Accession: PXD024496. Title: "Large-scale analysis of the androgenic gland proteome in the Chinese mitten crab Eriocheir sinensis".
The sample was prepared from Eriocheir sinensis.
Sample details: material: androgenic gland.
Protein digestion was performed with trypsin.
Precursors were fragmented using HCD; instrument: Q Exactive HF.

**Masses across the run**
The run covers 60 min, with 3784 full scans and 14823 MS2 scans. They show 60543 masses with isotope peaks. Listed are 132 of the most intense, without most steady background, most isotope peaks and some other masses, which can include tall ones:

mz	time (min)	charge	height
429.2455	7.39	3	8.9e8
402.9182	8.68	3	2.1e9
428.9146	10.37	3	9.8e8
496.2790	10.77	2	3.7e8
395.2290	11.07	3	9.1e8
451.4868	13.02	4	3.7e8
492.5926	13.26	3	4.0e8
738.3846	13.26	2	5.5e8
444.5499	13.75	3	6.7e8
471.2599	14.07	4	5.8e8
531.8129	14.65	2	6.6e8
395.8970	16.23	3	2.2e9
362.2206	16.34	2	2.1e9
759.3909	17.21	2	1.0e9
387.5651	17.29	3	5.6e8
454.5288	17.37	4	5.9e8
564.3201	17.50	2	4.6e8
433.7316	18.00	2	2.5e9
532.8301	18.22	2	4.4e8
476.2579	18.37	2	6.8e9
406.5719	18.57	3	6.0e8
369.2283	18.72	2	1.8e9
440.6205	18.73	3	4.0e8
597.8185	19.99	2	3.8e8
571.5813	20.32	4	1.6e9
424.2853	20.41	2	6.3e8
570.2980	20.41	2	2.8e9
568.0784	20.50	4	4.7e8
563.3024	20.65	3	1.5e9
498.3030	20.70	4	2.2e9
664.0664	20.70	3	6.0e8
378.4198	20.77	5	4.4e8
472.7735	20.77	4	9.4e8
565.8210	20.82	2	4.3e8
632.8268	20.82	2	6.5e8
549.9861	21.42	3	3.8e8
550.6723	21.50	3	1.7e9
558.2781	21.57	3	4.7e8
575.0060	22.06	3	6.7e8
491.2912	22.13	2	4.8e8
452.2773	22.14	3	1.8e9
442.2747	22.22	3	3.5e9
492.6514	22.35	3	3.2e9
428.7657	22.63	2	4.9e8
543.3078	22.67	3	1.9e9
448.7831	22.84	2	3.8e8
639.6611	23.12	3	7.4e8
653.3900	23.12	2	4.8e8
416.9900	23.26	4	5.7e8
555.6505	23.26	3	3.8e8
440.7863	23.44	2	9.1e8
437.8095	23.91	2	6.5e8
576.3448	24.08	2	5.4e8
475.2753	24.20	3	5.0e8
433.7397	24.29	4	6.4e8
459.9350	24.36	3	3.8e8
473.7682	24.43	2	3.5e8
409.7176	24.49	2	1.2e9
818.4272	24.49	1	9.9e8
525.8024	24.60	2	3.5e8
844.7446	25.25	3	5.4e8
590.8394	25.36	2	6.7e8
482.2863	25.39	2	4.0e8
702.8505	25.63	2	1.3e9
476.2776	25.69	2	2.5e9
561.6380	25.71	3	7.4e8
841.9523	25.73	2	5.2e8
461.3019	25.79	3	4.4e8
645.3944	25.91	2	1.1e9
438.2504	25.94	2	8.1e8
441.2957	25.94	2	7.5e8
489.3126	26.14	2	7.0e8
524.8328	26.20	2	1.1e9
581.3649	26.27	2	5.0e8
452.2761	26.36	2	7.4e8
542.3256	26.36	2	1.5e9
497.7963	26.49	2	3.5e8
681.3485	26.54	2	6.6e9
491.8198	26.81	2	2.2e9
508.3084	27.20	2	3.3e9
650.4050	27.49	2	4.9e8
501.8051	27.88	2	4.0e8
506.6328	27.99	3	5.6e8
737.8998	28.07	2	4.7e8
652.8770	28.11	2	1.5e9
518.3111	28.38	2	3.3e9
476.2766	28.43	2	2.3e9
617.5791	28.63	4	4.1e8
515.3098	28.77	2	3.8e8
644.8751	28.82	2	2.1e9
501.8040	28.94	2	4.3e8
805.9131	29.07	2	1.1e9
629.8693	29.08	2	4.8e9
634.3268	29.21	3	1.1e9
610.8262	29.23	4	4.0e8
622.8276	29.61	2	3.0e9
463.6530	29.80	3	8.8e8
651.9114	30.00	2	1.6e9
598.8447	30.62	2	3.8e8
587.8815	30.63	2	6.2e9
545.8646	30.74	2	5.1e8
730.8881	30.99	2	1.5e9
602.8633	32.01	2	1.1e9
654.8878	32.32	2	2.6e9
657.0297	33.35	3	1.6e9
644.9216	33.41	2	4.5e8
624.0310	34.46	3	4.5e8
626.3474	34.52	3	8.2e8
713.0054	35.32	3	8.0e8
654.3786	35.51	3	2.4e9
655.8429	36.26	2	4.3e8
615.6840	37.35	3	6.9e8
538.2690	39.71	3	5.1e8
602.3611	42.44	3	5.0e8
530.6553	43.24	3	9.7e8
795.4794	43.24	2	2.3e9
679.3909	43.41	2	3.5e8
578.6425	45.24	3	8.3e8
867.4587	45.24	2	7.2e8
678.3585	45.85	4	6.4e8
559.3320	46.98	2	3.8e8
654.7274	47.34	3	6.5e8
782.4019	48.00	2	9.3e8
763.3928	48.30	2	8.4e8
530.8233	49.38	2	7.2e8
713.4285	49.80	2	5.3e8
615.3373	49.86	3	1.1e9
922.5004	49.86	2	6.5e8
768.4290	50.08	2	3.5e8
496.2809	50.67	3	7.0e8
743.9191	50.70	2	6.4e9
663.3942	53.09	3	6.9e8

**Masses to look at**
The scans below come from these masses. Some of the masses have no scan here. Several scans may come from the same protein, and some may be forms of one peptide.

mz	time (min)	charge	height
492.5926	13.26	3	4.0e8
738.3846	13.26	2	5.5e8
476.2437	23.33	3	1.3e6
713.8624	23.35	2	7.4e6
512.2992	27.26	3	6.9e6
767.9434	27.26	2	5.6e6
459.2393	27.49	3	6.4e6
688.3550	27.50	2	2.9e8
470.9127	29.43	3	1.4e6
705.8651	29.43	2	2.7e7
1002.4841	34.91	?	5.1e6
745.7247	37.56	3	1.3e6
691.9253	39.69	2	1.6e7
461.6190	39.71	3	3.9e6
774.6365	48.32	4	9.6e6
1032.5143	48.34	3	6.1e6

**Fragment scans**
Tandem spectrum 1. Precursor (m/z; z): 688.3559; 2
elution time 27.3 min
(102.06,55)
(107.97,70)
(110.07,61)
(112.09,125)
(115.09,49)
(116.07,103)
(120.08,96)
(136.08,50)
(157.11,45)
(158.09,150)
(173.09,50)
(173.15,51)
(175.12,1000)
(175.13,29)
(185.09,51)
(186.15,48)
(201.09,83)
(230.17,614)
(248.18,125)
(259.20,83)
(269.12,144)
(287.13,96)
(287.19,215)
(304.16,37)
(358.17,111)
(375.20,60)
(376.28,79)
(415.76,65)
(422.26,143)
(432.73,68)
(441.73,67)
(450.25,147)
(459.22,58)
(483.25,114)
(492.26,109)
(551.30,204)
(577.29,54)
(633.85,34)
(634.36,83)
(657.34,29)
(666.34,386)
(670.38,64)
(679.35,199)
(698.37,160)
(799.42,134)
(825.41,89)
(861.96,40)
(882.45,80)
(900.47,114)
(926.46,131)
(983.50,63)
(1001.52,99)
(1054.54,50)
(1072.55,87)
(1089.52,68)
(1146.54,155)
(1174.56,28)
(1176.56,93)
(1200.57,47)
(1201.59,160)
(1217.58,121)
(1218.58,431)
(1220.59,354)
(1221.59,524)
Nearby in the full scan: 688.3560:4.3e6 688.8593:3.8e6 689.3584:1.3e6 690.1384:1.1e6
Putative IDs:
#1 [TMT6plex]-GYTFTTTAER	99%
Protein: a variant or close relative of Skeletal muscle actin 1 (ActSK1, A0A0B5J9E4, Eriocheir sinensis)
Interpreted peaks: 175.12 [y1], 230.17 [tag ion], 287.19 [b1], 551.30 [b3], 679.35 [parent-H2O²⁺], 698.37 [b4], 1201.59 [b9], 158.09 [y1-NH3], 450.25 [b2], 422.26 [a2], 799.42 [b5], 926.46 [y8], 112.09 [imm(R-NH3)], 900.47 [b6], 358.17 [y3-NH3], 1001.52 [b7], 287.13 [y2-NH3], 120.08 [imm(F)], 825.41 [y7], 1072.55 [b8], 259.20 [a1], 201.09 [AE internal], 882.45 [b6-H2O], 1089.52 [y9], 670.38 [a4], 983.50 [b7-H2O], 375.20 [y3], 459.22 [y4-NH3], 102.06 [imm(E)], 577.29 [y5], 173.09 [TA internal], 1054.54 [b8-H2O], 136.08 [imm(Y)], 157.11 [y1-H2O], 304.16 [y2]

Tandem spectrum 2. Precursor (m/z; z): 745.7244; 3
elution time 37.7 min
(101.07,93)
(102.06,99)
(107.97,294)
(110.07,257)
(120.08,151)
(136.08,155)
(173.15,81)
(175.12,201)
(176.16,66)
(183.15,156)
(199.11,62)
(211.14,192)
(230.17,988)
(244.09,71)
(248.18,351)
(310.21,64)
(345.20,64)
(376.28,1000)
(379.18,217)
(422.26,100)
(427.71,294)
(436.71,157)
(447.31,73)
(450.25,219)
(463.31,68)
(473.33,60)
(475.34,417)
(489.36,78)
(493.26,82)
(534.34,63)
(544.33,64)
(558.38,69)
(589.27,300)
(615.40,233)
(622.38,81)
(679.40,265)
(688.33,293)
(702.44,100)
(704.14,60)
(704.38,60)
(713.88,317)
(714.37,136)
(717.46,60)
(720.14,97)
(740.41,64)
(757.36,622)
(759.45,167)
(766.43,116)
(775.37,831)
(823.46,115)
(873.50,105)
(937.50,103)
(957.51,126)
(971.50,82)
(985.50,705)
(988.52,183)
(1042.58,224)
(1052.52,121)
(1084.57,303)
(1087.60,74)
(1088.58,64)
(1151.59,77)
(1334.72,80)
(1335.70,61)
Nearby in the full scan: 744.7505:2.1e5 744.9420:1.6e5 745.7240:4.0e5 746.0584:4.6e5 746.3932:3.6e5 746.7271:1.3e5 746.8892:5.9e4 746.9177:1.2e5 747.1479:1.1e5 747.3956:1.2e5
Putative IDs:
#1 [TMT6plex]-DEDVSPLVVDNGSGM[Oxidation]VK[TMT6plex]	99%
Protein: Skeletal muscle actin 1 (ActSK1, A0A0B5J9E4, Eriocheir sinensis)
Interpreted peaks: 376.28 [y1], 230.17 [tag ion], 775.37 [b5], 985.50 [b7], 757.36 [b5-H2O], 475.34 [y2], 1084.57 [b8], 589.27 [b3], 688.33 [b4], 679.40 [y4], 615.40 [y4-CH4SO], 211.14 [PL internal], 988.52 [y8-CH4SO], 759.45 [y6-CH4SO], 183.15 [PL-CO internal], 957.51 [a7], 1052.52 [y8], 766.43 [y5], 823.46 [y6], 873.50 [y7-CH4SO], 937.50 [y7], 702.44 [y5-CH4SO], 102.06 [imm(E)], 622.38 [y3], 1151.59 [y9], 1087.60 [y9-CH4SO], 558.38 [y3-CH4SO], 310.21 [PLV internal], 345.20 [b1]

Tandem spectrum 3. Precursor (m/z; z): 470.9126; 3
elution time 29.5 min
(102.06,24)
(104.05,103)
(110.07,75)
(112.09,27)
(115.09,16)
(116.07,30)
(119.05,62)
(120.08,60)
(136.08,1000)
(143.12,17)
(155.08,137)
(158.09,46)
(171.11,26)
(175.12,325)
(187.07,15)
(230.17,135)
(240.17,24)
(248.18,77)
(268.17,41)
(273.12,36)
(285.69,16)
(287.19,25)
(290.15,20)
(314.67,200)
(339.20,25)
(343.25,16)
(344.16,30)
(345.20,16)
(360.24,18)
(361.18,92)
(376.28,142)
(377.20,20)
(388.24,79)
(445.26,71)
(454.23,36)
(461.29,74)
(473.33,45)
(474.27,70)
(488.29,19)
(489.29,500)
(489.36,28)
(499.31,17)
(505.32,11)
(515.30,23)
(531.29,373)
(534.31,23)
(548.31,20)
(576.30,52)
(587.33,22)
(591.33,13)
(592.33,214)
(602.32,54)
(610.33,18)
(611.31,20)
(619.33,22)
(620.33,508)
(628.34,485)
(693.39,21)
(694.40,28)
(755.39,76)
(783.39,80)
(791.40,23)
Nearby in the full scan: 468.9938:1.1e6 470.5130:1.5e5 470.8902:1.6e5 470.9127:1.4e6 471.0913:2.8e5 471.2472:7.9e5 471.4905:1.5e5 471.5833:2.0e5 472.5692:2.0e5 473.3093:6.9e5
Putative IDs:
#1 [TMT6plex]-GTTMYPGIADR	99%
Protein: a variant or close relative of Skeletal muscle actin 1 (ActSK1, A0A0B5J9E4, Eriocheir sinensis)
Interpreted peaks: 136.08 [imm(Y)], 620.33 [b4], 489.29 [b3], 628.34 [y6], 531.29 [y5], 175.12 [y1], 592.33 [a4], 314.67 [y6²⁺], 155.08 [PG internal], 230.17 [tag ion], 104.05 [imm(M)], 361.18 [y3], 783.39 [b5], 388.24 [b2], 755.39 [a5], 461.29 [a3], 474.27 [y4], 602.32 [b4-H2O], 158.09 [y1-NH3], 268.17 [PGI internal], 273.12 [y2-NH3], 454.23 [PGIAD internal], 344.16 [y3-NH3], 112.09 [imm(R-NH3)], 171.11 [GI internal], 339.20 [PGIA internal], 287.19 [b1], 791.40 [y7], 611.31 [y6-NH3], 290.15 [y2], 360.24 [a2], 610.33 [y6-H2O], 143.12 [GI-CO internal], 187.07 [AD internal]

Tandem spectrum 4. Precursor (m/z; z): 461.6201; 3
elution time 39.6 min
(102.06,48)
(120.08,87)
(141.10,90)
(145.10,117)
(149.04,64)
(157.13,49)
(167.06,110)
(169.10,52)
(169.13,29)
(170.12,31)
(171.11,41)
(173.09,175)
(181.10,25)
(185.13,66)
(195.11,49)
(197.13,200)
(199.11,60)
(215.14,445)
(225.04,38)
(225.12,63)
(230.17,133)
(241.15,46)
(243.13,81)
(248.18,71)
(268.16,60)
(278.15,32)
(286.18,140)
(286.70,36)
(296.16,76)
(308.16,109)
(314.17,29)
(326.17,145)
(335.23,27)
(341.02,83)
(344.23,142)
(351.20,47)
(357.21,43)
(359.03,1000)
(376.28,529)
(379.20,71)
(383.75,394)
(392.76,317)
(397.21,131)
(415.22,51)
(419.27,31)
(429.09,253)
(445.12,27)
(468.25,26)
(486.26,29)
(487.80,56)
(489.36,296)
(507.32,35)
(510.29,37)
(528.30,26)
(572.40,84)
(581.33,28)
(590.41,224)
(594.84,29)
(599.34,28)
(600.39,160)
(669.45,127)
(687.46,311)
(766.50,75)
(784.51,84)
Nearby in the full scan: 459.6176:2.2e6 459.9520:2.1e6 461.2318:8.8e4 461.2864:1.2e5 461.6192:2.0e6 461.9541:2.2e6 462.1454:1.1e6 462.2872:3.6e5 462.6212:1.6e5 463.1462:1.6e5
Putative IDs:
#1 EITALAPPTIK[TMT6plex]	99%
Protein: Skeletal muscle actin 1 (ActSK1, A0A0B5J9E4, Eriocheir sinensis)
Interpreted peaks: 376.28 [y1], 215.14 [a2], 383.75 [y5-H2O²⁺], 392.76 [y5²⁺], 687.46 [y4], 489.36 [y2], 590.41 [y3], 173.09 [TA internal], 326.17 [b3-H2O], 344.23 [y4²⁺], 286.18 [ITA internal], 230.17 [tag ion], 397.21 [b4-H2O], 669.45 [y4-H2O], 145.10 [TA-CO internal], 141.10 [AP-CO internal], 572.40 [y3-H2O], 784.51 [y5], 243.13 [b2], 296.16 [PPT internal], 766.50 [y5-H2O], 185.13 [AL internal], 225.12 [b2-H2O], 199.11 [PT internal], 268.16 [ITA-H2O internal], 169.10 [AP internal], 415.22 [b4], 157.13 [AL-CO internal], 195.11 [PP internal], 102.06 [a1], 357.21 [TALA internal], 171.11 [PT-CO internal], 510.29 [b5-H2O], 286.70 [y3-H2O²⁺], 278.15 [PPT-H2O internal], 419.27 [y6-H2O²⁺], 581.33 [b6-H2O], 599.34 [b6], 335.23 [y4-H2O²⁺], 528.30 [b5], 181.10 [PT-H2O internal]

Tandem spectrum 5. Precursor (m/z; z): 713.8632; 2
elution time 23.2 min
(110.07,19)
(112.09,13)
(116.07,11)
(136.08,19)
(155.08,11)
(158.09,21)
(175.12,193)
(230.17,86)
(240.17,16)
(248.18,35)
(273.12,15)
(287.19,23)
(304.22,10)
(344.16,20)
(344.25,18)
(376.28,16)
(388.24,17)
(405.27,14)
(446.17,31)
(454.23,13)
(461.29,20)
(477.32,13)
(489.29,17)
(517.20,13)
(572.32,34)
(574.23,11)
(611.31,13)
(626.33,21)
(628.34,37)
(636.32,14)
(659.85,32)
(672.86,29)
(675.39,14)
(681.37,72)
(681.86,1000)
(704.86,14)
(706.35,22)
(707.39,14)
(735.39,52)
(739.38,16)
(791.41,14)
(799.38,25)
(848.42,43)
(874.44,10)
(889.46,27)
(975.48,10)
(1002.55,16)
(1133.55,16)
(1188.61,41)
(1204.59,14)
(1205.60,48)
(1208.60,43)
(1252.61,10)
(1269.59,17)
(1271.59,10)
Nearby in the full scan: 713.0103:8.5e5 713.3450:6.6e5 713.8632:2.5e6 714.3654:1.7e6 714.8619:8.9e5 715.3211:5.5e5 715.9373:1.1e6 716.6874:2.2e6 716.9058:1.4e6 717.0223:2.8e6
Against scan 3, the neutral mass is about 16.00 Da heavier. The peaks in common include scan 3's b1, b2, b3, y1, y6 and y7. Moved by the same mass: that scan's b4 to 636.32, b5 to 799.38.
Putative IDs:
#1 [TMT6plex]-GTTM[Oxidation]YPGIADR	99%
Protein: a variant or close relative of Skeletal muscle actin 1 (ActSK1, A0A0B5J9E4, Eriocheir sinensis)
Interpreted peaks: 681.86 [parent-CH4SO²⁺], 175.12 [y1], 230.17 [tag ion], 735.39 [b5-CH4SO], 1188.61 [b10-CH4SO], 628.34 [y6], 572.32 [b4-CH4SO], 889.46 [b7-CH4SO], 799.38 [b5], 287.19 [b1], 158.09 [y1-NH3], 344.16 [y3-NH3], 461.29 [a3], 136.08 [imm(Y)], 388.24 [b2], 489.29 [b3], 1002.55 [b8-CH4SO], 273.12 [y2-NH3], 791.41 [y7], 704.86 [parent-H2O²⁺], 636.32 [b4], 112.09 [imm(R-NH3)], 611.31 [y6-NH3], 874.44 [y8-CH4SO], 975.48 [y9-CH4SO], 1252.61 [b10]

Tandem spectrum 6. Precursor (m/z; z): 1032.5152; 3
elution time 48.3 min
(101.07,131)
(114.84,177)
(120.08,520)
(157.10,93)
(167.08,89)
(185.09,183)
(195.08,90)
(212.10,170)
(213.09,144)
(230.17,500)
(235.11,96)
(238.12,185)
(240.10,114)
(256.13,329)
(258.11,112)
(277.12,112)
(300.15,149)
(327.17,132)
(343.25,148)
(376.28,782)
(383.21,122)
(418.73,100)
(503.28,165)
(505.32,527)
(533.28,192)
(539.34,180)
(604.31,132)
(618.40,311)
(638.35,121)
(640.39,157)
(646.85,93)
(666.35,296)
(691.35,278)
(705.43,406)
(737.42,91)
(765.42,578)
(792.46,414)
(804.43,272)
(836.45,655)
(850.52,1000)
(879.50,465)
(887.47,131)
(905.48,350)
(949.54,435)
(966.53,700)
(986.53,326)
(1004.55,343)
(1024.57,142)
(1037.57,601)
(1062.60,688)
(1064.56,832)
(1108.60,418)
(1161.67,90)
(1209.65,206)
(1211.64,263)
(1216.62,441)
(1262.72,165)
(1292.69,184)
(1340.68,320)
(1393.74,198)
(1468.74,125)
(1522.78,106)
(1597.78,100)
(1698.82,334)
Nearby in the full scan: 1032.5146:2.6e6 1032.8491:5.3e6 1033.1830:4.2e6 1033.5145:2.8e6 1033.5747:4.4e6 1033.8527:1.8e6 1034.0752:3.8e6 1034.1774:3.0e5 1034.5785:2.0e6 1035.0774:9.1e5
Putative IDs:
#1 [TMT6plex]-LC[Carbamidomethyl]YVALDFESEM[Oxidation]NVAAASSSLEK[TMT6plex]S	99%
Protein: Skeletal muscle actin 1 (ActSK1, A0A0B5J9E4, Eriocheir sinensis)
Interpreted peaks: 1064.56 [b7], 966.53 [y7], 836.45 [b5], 1037.57 [y8], 765.42 [b4], 120.08 [imm(F)], 230.17 [tag ion], 879.50 [y6], 949.54 [b6], 1108.60 [y9], 792.46 [y5], 705.43 [y4], 1340.68 [b9], 666.35 [b3], 1211.64 [b8], 503.28 [b2], 300.15 [ALD internal], 343.25 [b1], 638.35 [a3], 277.12 [FE internal], 737.42 [a4]

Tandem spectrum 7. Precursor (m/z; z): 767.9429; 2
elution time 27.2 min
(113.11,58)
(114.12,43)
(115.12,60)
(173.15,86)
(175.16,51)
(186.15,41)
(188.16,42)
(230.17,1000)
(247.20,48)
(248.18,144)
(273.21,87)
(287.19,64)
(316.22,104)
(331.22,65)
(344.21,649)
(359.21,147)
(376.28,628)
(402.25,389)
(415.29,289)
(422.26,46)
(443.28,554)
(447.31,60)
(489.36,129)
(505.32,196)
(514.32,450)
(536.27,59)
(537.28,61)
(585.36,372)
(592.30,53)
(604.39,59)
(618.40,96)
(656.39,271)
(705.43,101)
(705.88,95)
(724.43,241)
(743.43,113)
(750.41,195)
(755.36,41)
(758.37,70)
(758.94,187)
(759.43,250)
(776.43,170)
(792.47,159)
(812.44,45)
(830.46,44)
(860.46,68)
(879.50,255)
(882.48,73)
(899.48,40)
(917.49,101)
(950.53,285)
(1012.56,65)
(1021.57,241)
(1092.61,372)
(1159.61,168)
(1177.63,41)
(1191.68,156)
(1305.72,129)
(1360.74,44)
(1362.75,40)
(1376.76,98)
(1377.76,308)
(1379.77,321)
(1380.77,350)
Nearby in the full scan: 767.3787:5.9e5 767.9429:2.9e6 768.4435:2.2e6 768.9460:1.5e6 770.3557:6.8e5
Putative IDs:
#1 [TMT6plex]-NVAAASSSLEK[TMT6plex]	99%
Protein: Skeletal muscle actin 1 (ActSK1, A0A0B5J9E4, Eriocheir sinensis)
Interpreted peaks: 230.17 [tag ion], 344.21 [b1], 376.28 [y1], 443.28 [b2], 514.32 [b3], 585.36 [b4], 1092.61 [y9], 415.29 [a2], 950.53 [y7], 656.39 [b5], 879.50 [y6], 759.43 [parent-NH3²⁺], 1021.57 [y8], 505.32 [y2], 758.94 [parent-H2O²⁺], 1159.61 [b10], 792.47 [y5], 1191.68 [y10], 743.43 [b6], 316.22 [a1], 917.49 [b8], 705.43 [y4], 618.40 [y3], 1012.56 [b9-H2O], 812.44 [b7-H2O], 830.46 [b7], 899.48 [b8-H2O]

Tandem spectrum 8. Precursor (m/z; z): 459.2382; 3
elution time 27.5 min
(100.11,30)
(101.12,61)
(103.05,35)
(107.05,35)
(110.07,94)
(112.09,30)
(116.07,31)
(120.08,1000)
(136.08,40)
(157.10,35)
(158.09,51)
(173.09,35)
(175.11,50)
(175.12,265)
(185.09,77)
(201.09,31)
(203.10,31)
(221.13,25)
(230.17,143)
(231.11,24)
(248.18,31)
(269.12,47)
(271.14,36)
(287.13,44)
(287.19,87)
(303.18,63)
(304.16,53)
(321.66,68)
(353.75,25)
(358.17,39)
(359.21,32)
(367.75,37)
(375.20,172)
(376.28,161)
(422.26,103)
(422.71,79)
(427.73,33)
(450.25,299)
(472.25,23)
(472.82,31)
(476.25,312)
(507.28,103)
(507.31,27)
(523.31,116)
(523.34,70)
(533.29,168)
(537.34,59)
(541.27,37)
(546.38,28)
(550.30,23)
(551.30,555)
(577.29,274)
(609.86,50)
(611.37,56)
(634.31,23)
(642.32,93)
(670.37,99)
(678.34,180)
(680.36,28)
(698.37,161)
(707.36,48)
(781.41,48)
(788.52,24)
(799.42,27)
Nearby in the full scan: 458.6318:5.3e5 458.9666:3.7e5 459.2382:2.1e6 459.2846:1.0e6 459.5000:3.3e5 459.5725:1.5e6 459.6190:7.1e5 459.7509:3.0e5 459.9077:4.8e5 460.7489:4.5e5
Same neutral mass as scan 1, at another charge and at about the same time. Shared peaks include that scan's b2, b3, b4, b5, y1, y2, y3 and y5.
Putative IDs:
#1 [TMT6plex]-GYTFTTTAER	99%
Protein: a variant or close relative of Skeletal muscle actin 1 (ActSK1, A0A0B5J9E4, Eriocheir sinensis)
Interpreted peaks: 120.08 [imm(F)], 551.30 [b3], 476.25 [y4], 450.25 [b2], 577.29 [y5], 175.12 [y1], 678.34 [y6], 375.20 [y3], 533.29 [b3-H2O], 698.37 [b4], 230.17 [tag ion], 523.31 [a3], 422.26 [a2], 670.37 [a4], 287.19 [b1], 185.09 [TT-H2O internal], 304.16 [y2], 158.09 [y1-NH3], 175.11 [TT-CO internal], 781.41 [b5-H2O], 287.13 [y2-NH3], 136.08 [imm(Y)], 358.17 [y3-NH3], 173.09 [TA internal], 201.09 [AE internal], 203.10 [TT internal], 112.09 [imm(R-NH3)], 680.36 [b4-H2O], 799.42 [b5]

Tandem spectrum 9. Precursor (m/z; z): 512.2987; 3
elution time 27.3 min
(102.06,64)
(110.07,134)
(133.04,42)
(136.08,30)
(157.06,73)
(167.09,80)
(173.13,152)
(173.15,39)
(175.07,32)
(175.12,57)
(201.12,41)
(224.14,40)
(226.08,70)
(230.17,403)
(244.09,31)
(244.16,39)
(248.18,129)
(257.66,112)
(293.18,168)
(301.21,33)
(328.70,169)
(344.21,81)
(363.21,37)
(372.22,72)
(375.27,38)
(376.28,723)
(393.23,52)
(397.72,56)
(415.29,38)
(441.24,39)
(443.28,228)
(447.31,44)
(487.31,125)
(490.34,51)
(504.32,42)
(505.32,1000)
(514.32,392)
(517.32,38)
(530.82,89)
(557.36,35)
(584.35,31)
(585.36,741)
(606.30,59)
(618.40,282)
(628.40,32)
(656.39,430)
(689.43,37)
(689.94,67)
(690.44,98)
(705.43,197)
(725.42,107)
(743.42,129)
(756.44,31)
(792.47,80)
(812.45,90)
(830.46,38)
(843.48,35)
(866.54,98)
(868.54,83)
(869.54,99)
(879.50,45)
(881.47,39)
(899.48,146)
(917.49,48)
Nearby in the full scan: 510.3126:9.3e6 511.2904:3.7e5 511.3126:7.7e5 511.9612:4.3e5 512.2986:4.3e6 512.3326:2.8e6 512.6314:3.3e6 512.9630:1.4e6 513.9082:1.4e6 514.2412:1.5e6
The same neutral mass as scan 7, at another charge and at about the same time. Shared peaks include that scan's b7, b8, y1, y2, y3, y4, y5 and y6.
Putative IDs:
#1 [TMT6plex]-NVAAASSSLEK[TMT6plex]	99%
Protein: Skeletal muscle actin 1 (ActSK1, A0A0B5J9E4, Eriocheir sinensis)
Interpreted peaks: 505.32 [y2], 585.36 [b4], 376.28 [y1], 656.39 [b5], 230.17 [tag ion], 514.32 [b3], 618.40 [y3], 443.28 [b2], 705.43 [y4], 173.13 [SL-CO internal], 899.48 [b8-H2O], 743.42 [b6], 487.31 [y2-H2O], 725.42 [b6-H2O], 812.45 [b7-H2O], 344.21 [b1], 792.47 [y5], 157.06 [SS-H2O internal], 102.06 [imm(E)], 917.49 [b8], 879.50 [y6], 201.12 [SL internal], 244.16 [y2-H2O²⁺], 415.29 [a2], 830.46 [b7], 557.36 [a4], 175.07 [SS internal], 628.40 [a5]

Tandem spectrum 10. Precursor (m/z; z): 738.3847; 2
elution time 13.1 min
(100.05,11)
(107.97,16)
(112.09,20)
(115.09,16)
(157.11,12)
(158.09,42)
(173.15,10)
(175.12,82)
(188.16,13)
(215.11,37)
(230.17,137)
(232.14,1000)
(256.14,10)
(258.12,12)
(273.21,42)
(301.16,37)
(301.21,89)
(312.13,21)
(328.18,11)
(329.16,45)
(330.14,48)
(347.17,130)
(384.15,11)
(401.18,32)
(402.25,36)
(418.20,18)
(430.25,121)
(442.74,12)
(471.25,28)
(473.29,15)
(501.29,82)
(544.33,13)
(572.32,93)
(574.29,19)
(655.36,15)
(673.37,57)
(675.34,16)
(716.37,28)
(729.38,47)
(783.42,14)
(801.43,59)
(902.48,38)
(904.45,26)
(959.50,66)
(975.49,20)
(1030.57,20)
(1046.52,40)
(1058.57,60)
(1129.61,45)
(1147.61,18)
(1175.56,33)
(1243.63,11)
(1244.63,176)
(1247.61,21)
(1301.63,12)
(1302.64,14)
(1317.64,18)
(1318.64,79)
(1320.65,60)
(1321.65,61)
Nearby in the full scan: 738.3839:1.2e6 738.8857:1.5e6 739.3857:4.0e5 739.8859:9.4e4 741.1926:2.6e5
Putative IDs:
#1 [TMT6plex]-AEAATQTGVAN[Deamidated]GR	99%
Protein: ATP synthase subunit beta (ATPase, A0AAF0Z413, Eriocheir sinensis)
Interpreted peaks: 232.14 [y2], 1244.63 [b11], 230.17 [tag ion], 347.17 [y3], 430.25 [b2], 572.32 [b4], 301.21 [b1], 501.29 [b3], 175.12 [y1], 959.50 [b8], 1058.57 [b9], 801.43 [b6], 673.37 [b5], 330.14 [y3-NH3], 729.38 [parent-H2O²⁺], 1129.61 [b10], 329.16 [y3-H2O], 273.21 [a1], 158.09 [y1-NH3], 1046.52 [y11], 902.48 [b7], 215.11 [y2-NH3], 402.25 [a2], 1175.56 [y12], 401.18 [y4-NH3], 904.45 [y9], 112.09 [imm(R-NH3)], 1030.57 [a9], 975.49 [y10], 574.29 [y6], 418.20 [y4], 675.34 [y7], 655.36 [b5-H2O], 473.29 [a3], 783.42 [b6-H2O], 544.33 [a4], 157.11 [y1-H2O]

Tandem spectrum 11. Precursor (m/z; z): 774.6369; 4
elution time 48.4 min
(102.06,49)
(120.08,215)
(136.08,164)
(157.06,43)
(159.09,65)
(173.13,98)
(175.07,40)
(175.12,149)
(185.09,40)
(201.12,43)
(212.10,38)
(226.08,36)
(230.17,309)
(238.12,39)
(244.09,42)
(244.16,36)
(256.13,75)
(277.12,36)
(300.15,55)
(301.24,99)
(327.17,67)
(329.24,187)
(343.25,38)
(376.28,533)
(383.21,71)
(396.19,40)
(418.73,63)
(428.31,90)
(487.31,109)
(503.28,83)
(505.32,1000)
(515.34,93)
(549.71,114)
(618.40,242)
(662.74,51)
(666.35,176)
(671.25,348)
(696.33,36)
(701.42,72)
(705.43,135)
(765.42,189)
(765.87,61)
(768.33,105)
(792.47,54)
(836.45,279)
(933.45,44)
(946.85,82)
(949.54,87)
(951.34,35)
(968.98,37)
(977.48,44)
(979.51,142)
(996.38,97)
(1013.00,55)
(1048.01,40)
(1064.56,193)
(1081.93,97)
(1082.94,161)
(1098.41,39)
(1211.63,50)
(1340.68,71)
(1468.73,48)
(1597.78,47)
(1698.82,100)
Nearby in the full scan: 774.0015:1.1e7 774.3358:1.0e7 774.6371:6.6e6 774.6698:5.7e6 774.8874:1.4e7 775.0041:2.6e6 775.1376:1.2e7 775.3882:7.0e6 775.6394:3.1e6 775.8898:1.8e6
Same neutral mass as scan 6, in a different charge state and at about the same time. Recurring here: that scan's b4, b5, b6, b7, b8, b9, y4 and y5.
Putative IDs:
#1 [TMT6plex]-LC[Carbamidomethyl]YVALDFESEM[Oxidation]NVAAASSSLEK[TMT6plex]S	90%
Protein: Skeletal muscle actin 1 (ActSK1, A0A0B5J9E4, Eriocheir sinensis)
Interpreted peaks: 230.17 [tag ion], 836.45 [b5], 120.08 [imm(F)], 1064.56 [b7], 765.42 [b4], 666.35 [b3], 136.08 [imm(Y)], 705.43 [y4], 949.54 [b6], 503.28 [b2], 1340.68 [b9], 300.15 [ALD internal], 792.47 [y5], 1211.63 [b8], 102.06 [imm(E)], 343.25 [b1]

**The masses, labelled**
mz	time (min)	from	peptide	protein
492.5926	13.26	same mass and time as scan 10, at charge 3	[TMT6plex]-AEAATQTGVAN[Deamidated]GR	ATPase
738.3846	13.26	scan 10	[TMT6plex]-AEAATQTGVAN[Deamidated]GR	ATPase
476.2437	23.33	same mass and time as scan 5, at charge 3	[TMT6plex]-GTTM[Oxidation]YPGIADR	a variant or close relative of ActSK1
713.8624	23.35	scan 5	[TMT6plex]-GTTM[Oxidation]YPGIADR	a variant or close relative of ActSK1
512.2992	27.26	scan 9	[TMT6plex]-NVAAASSSLEK[TMT6plex]	ActSK1
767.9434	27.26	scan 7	[TMT6plex]-NVAAASSSLEK[TMT6plex]	ActSK1
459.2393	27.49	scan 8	[TMT6plex]-GYTFTTTAER	a variant or close relative of ActSK1
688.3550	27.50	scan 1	[TMT6plex]-GYTFTTTAER	a variant or close relative of ActSK1
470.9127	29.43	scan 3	[TMT6plex]-GTTMYPGIADR	a variant or close relative of ActSK1
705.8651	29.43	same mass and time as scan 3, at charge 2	[TMT6plex]-GTTMYPGIADR	a variant or close relative of ActSK1
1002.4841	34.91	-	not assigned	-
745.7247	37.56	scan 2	[TMT6plex]-DEDVSPLVVDNGSGM[Oxidation]VK[TMT6plex]	ActSK1
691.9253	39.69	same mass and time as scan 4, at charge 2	EITALAPPTIK[TMT6plex]	ActSK1
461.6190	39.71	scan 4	EITALAPPTIK[TMT6plex]	ActSK1
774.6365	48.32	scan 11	[TMT6plex]-LC[Carbamidomethyl]YVALDFESEM[Oxidation]NVAAASSSLEK[TMT6plex]S	ActSK1
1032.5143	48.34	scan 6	[TMT6plex]-LC[Carbamidomethyl]YVALDFESEM[Oxidation]NVAAASSSLEK[TMT6plex]S	ActSK1

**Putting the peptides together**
- Scans 1, 2, 3, 4, 5, 6, 7, 8, 9 and 11: 6 peptides of Skeletal muscle actin 1 (ActSK1, A0A0B5J9E4, Eriocheir sinensis) or of its close relatives.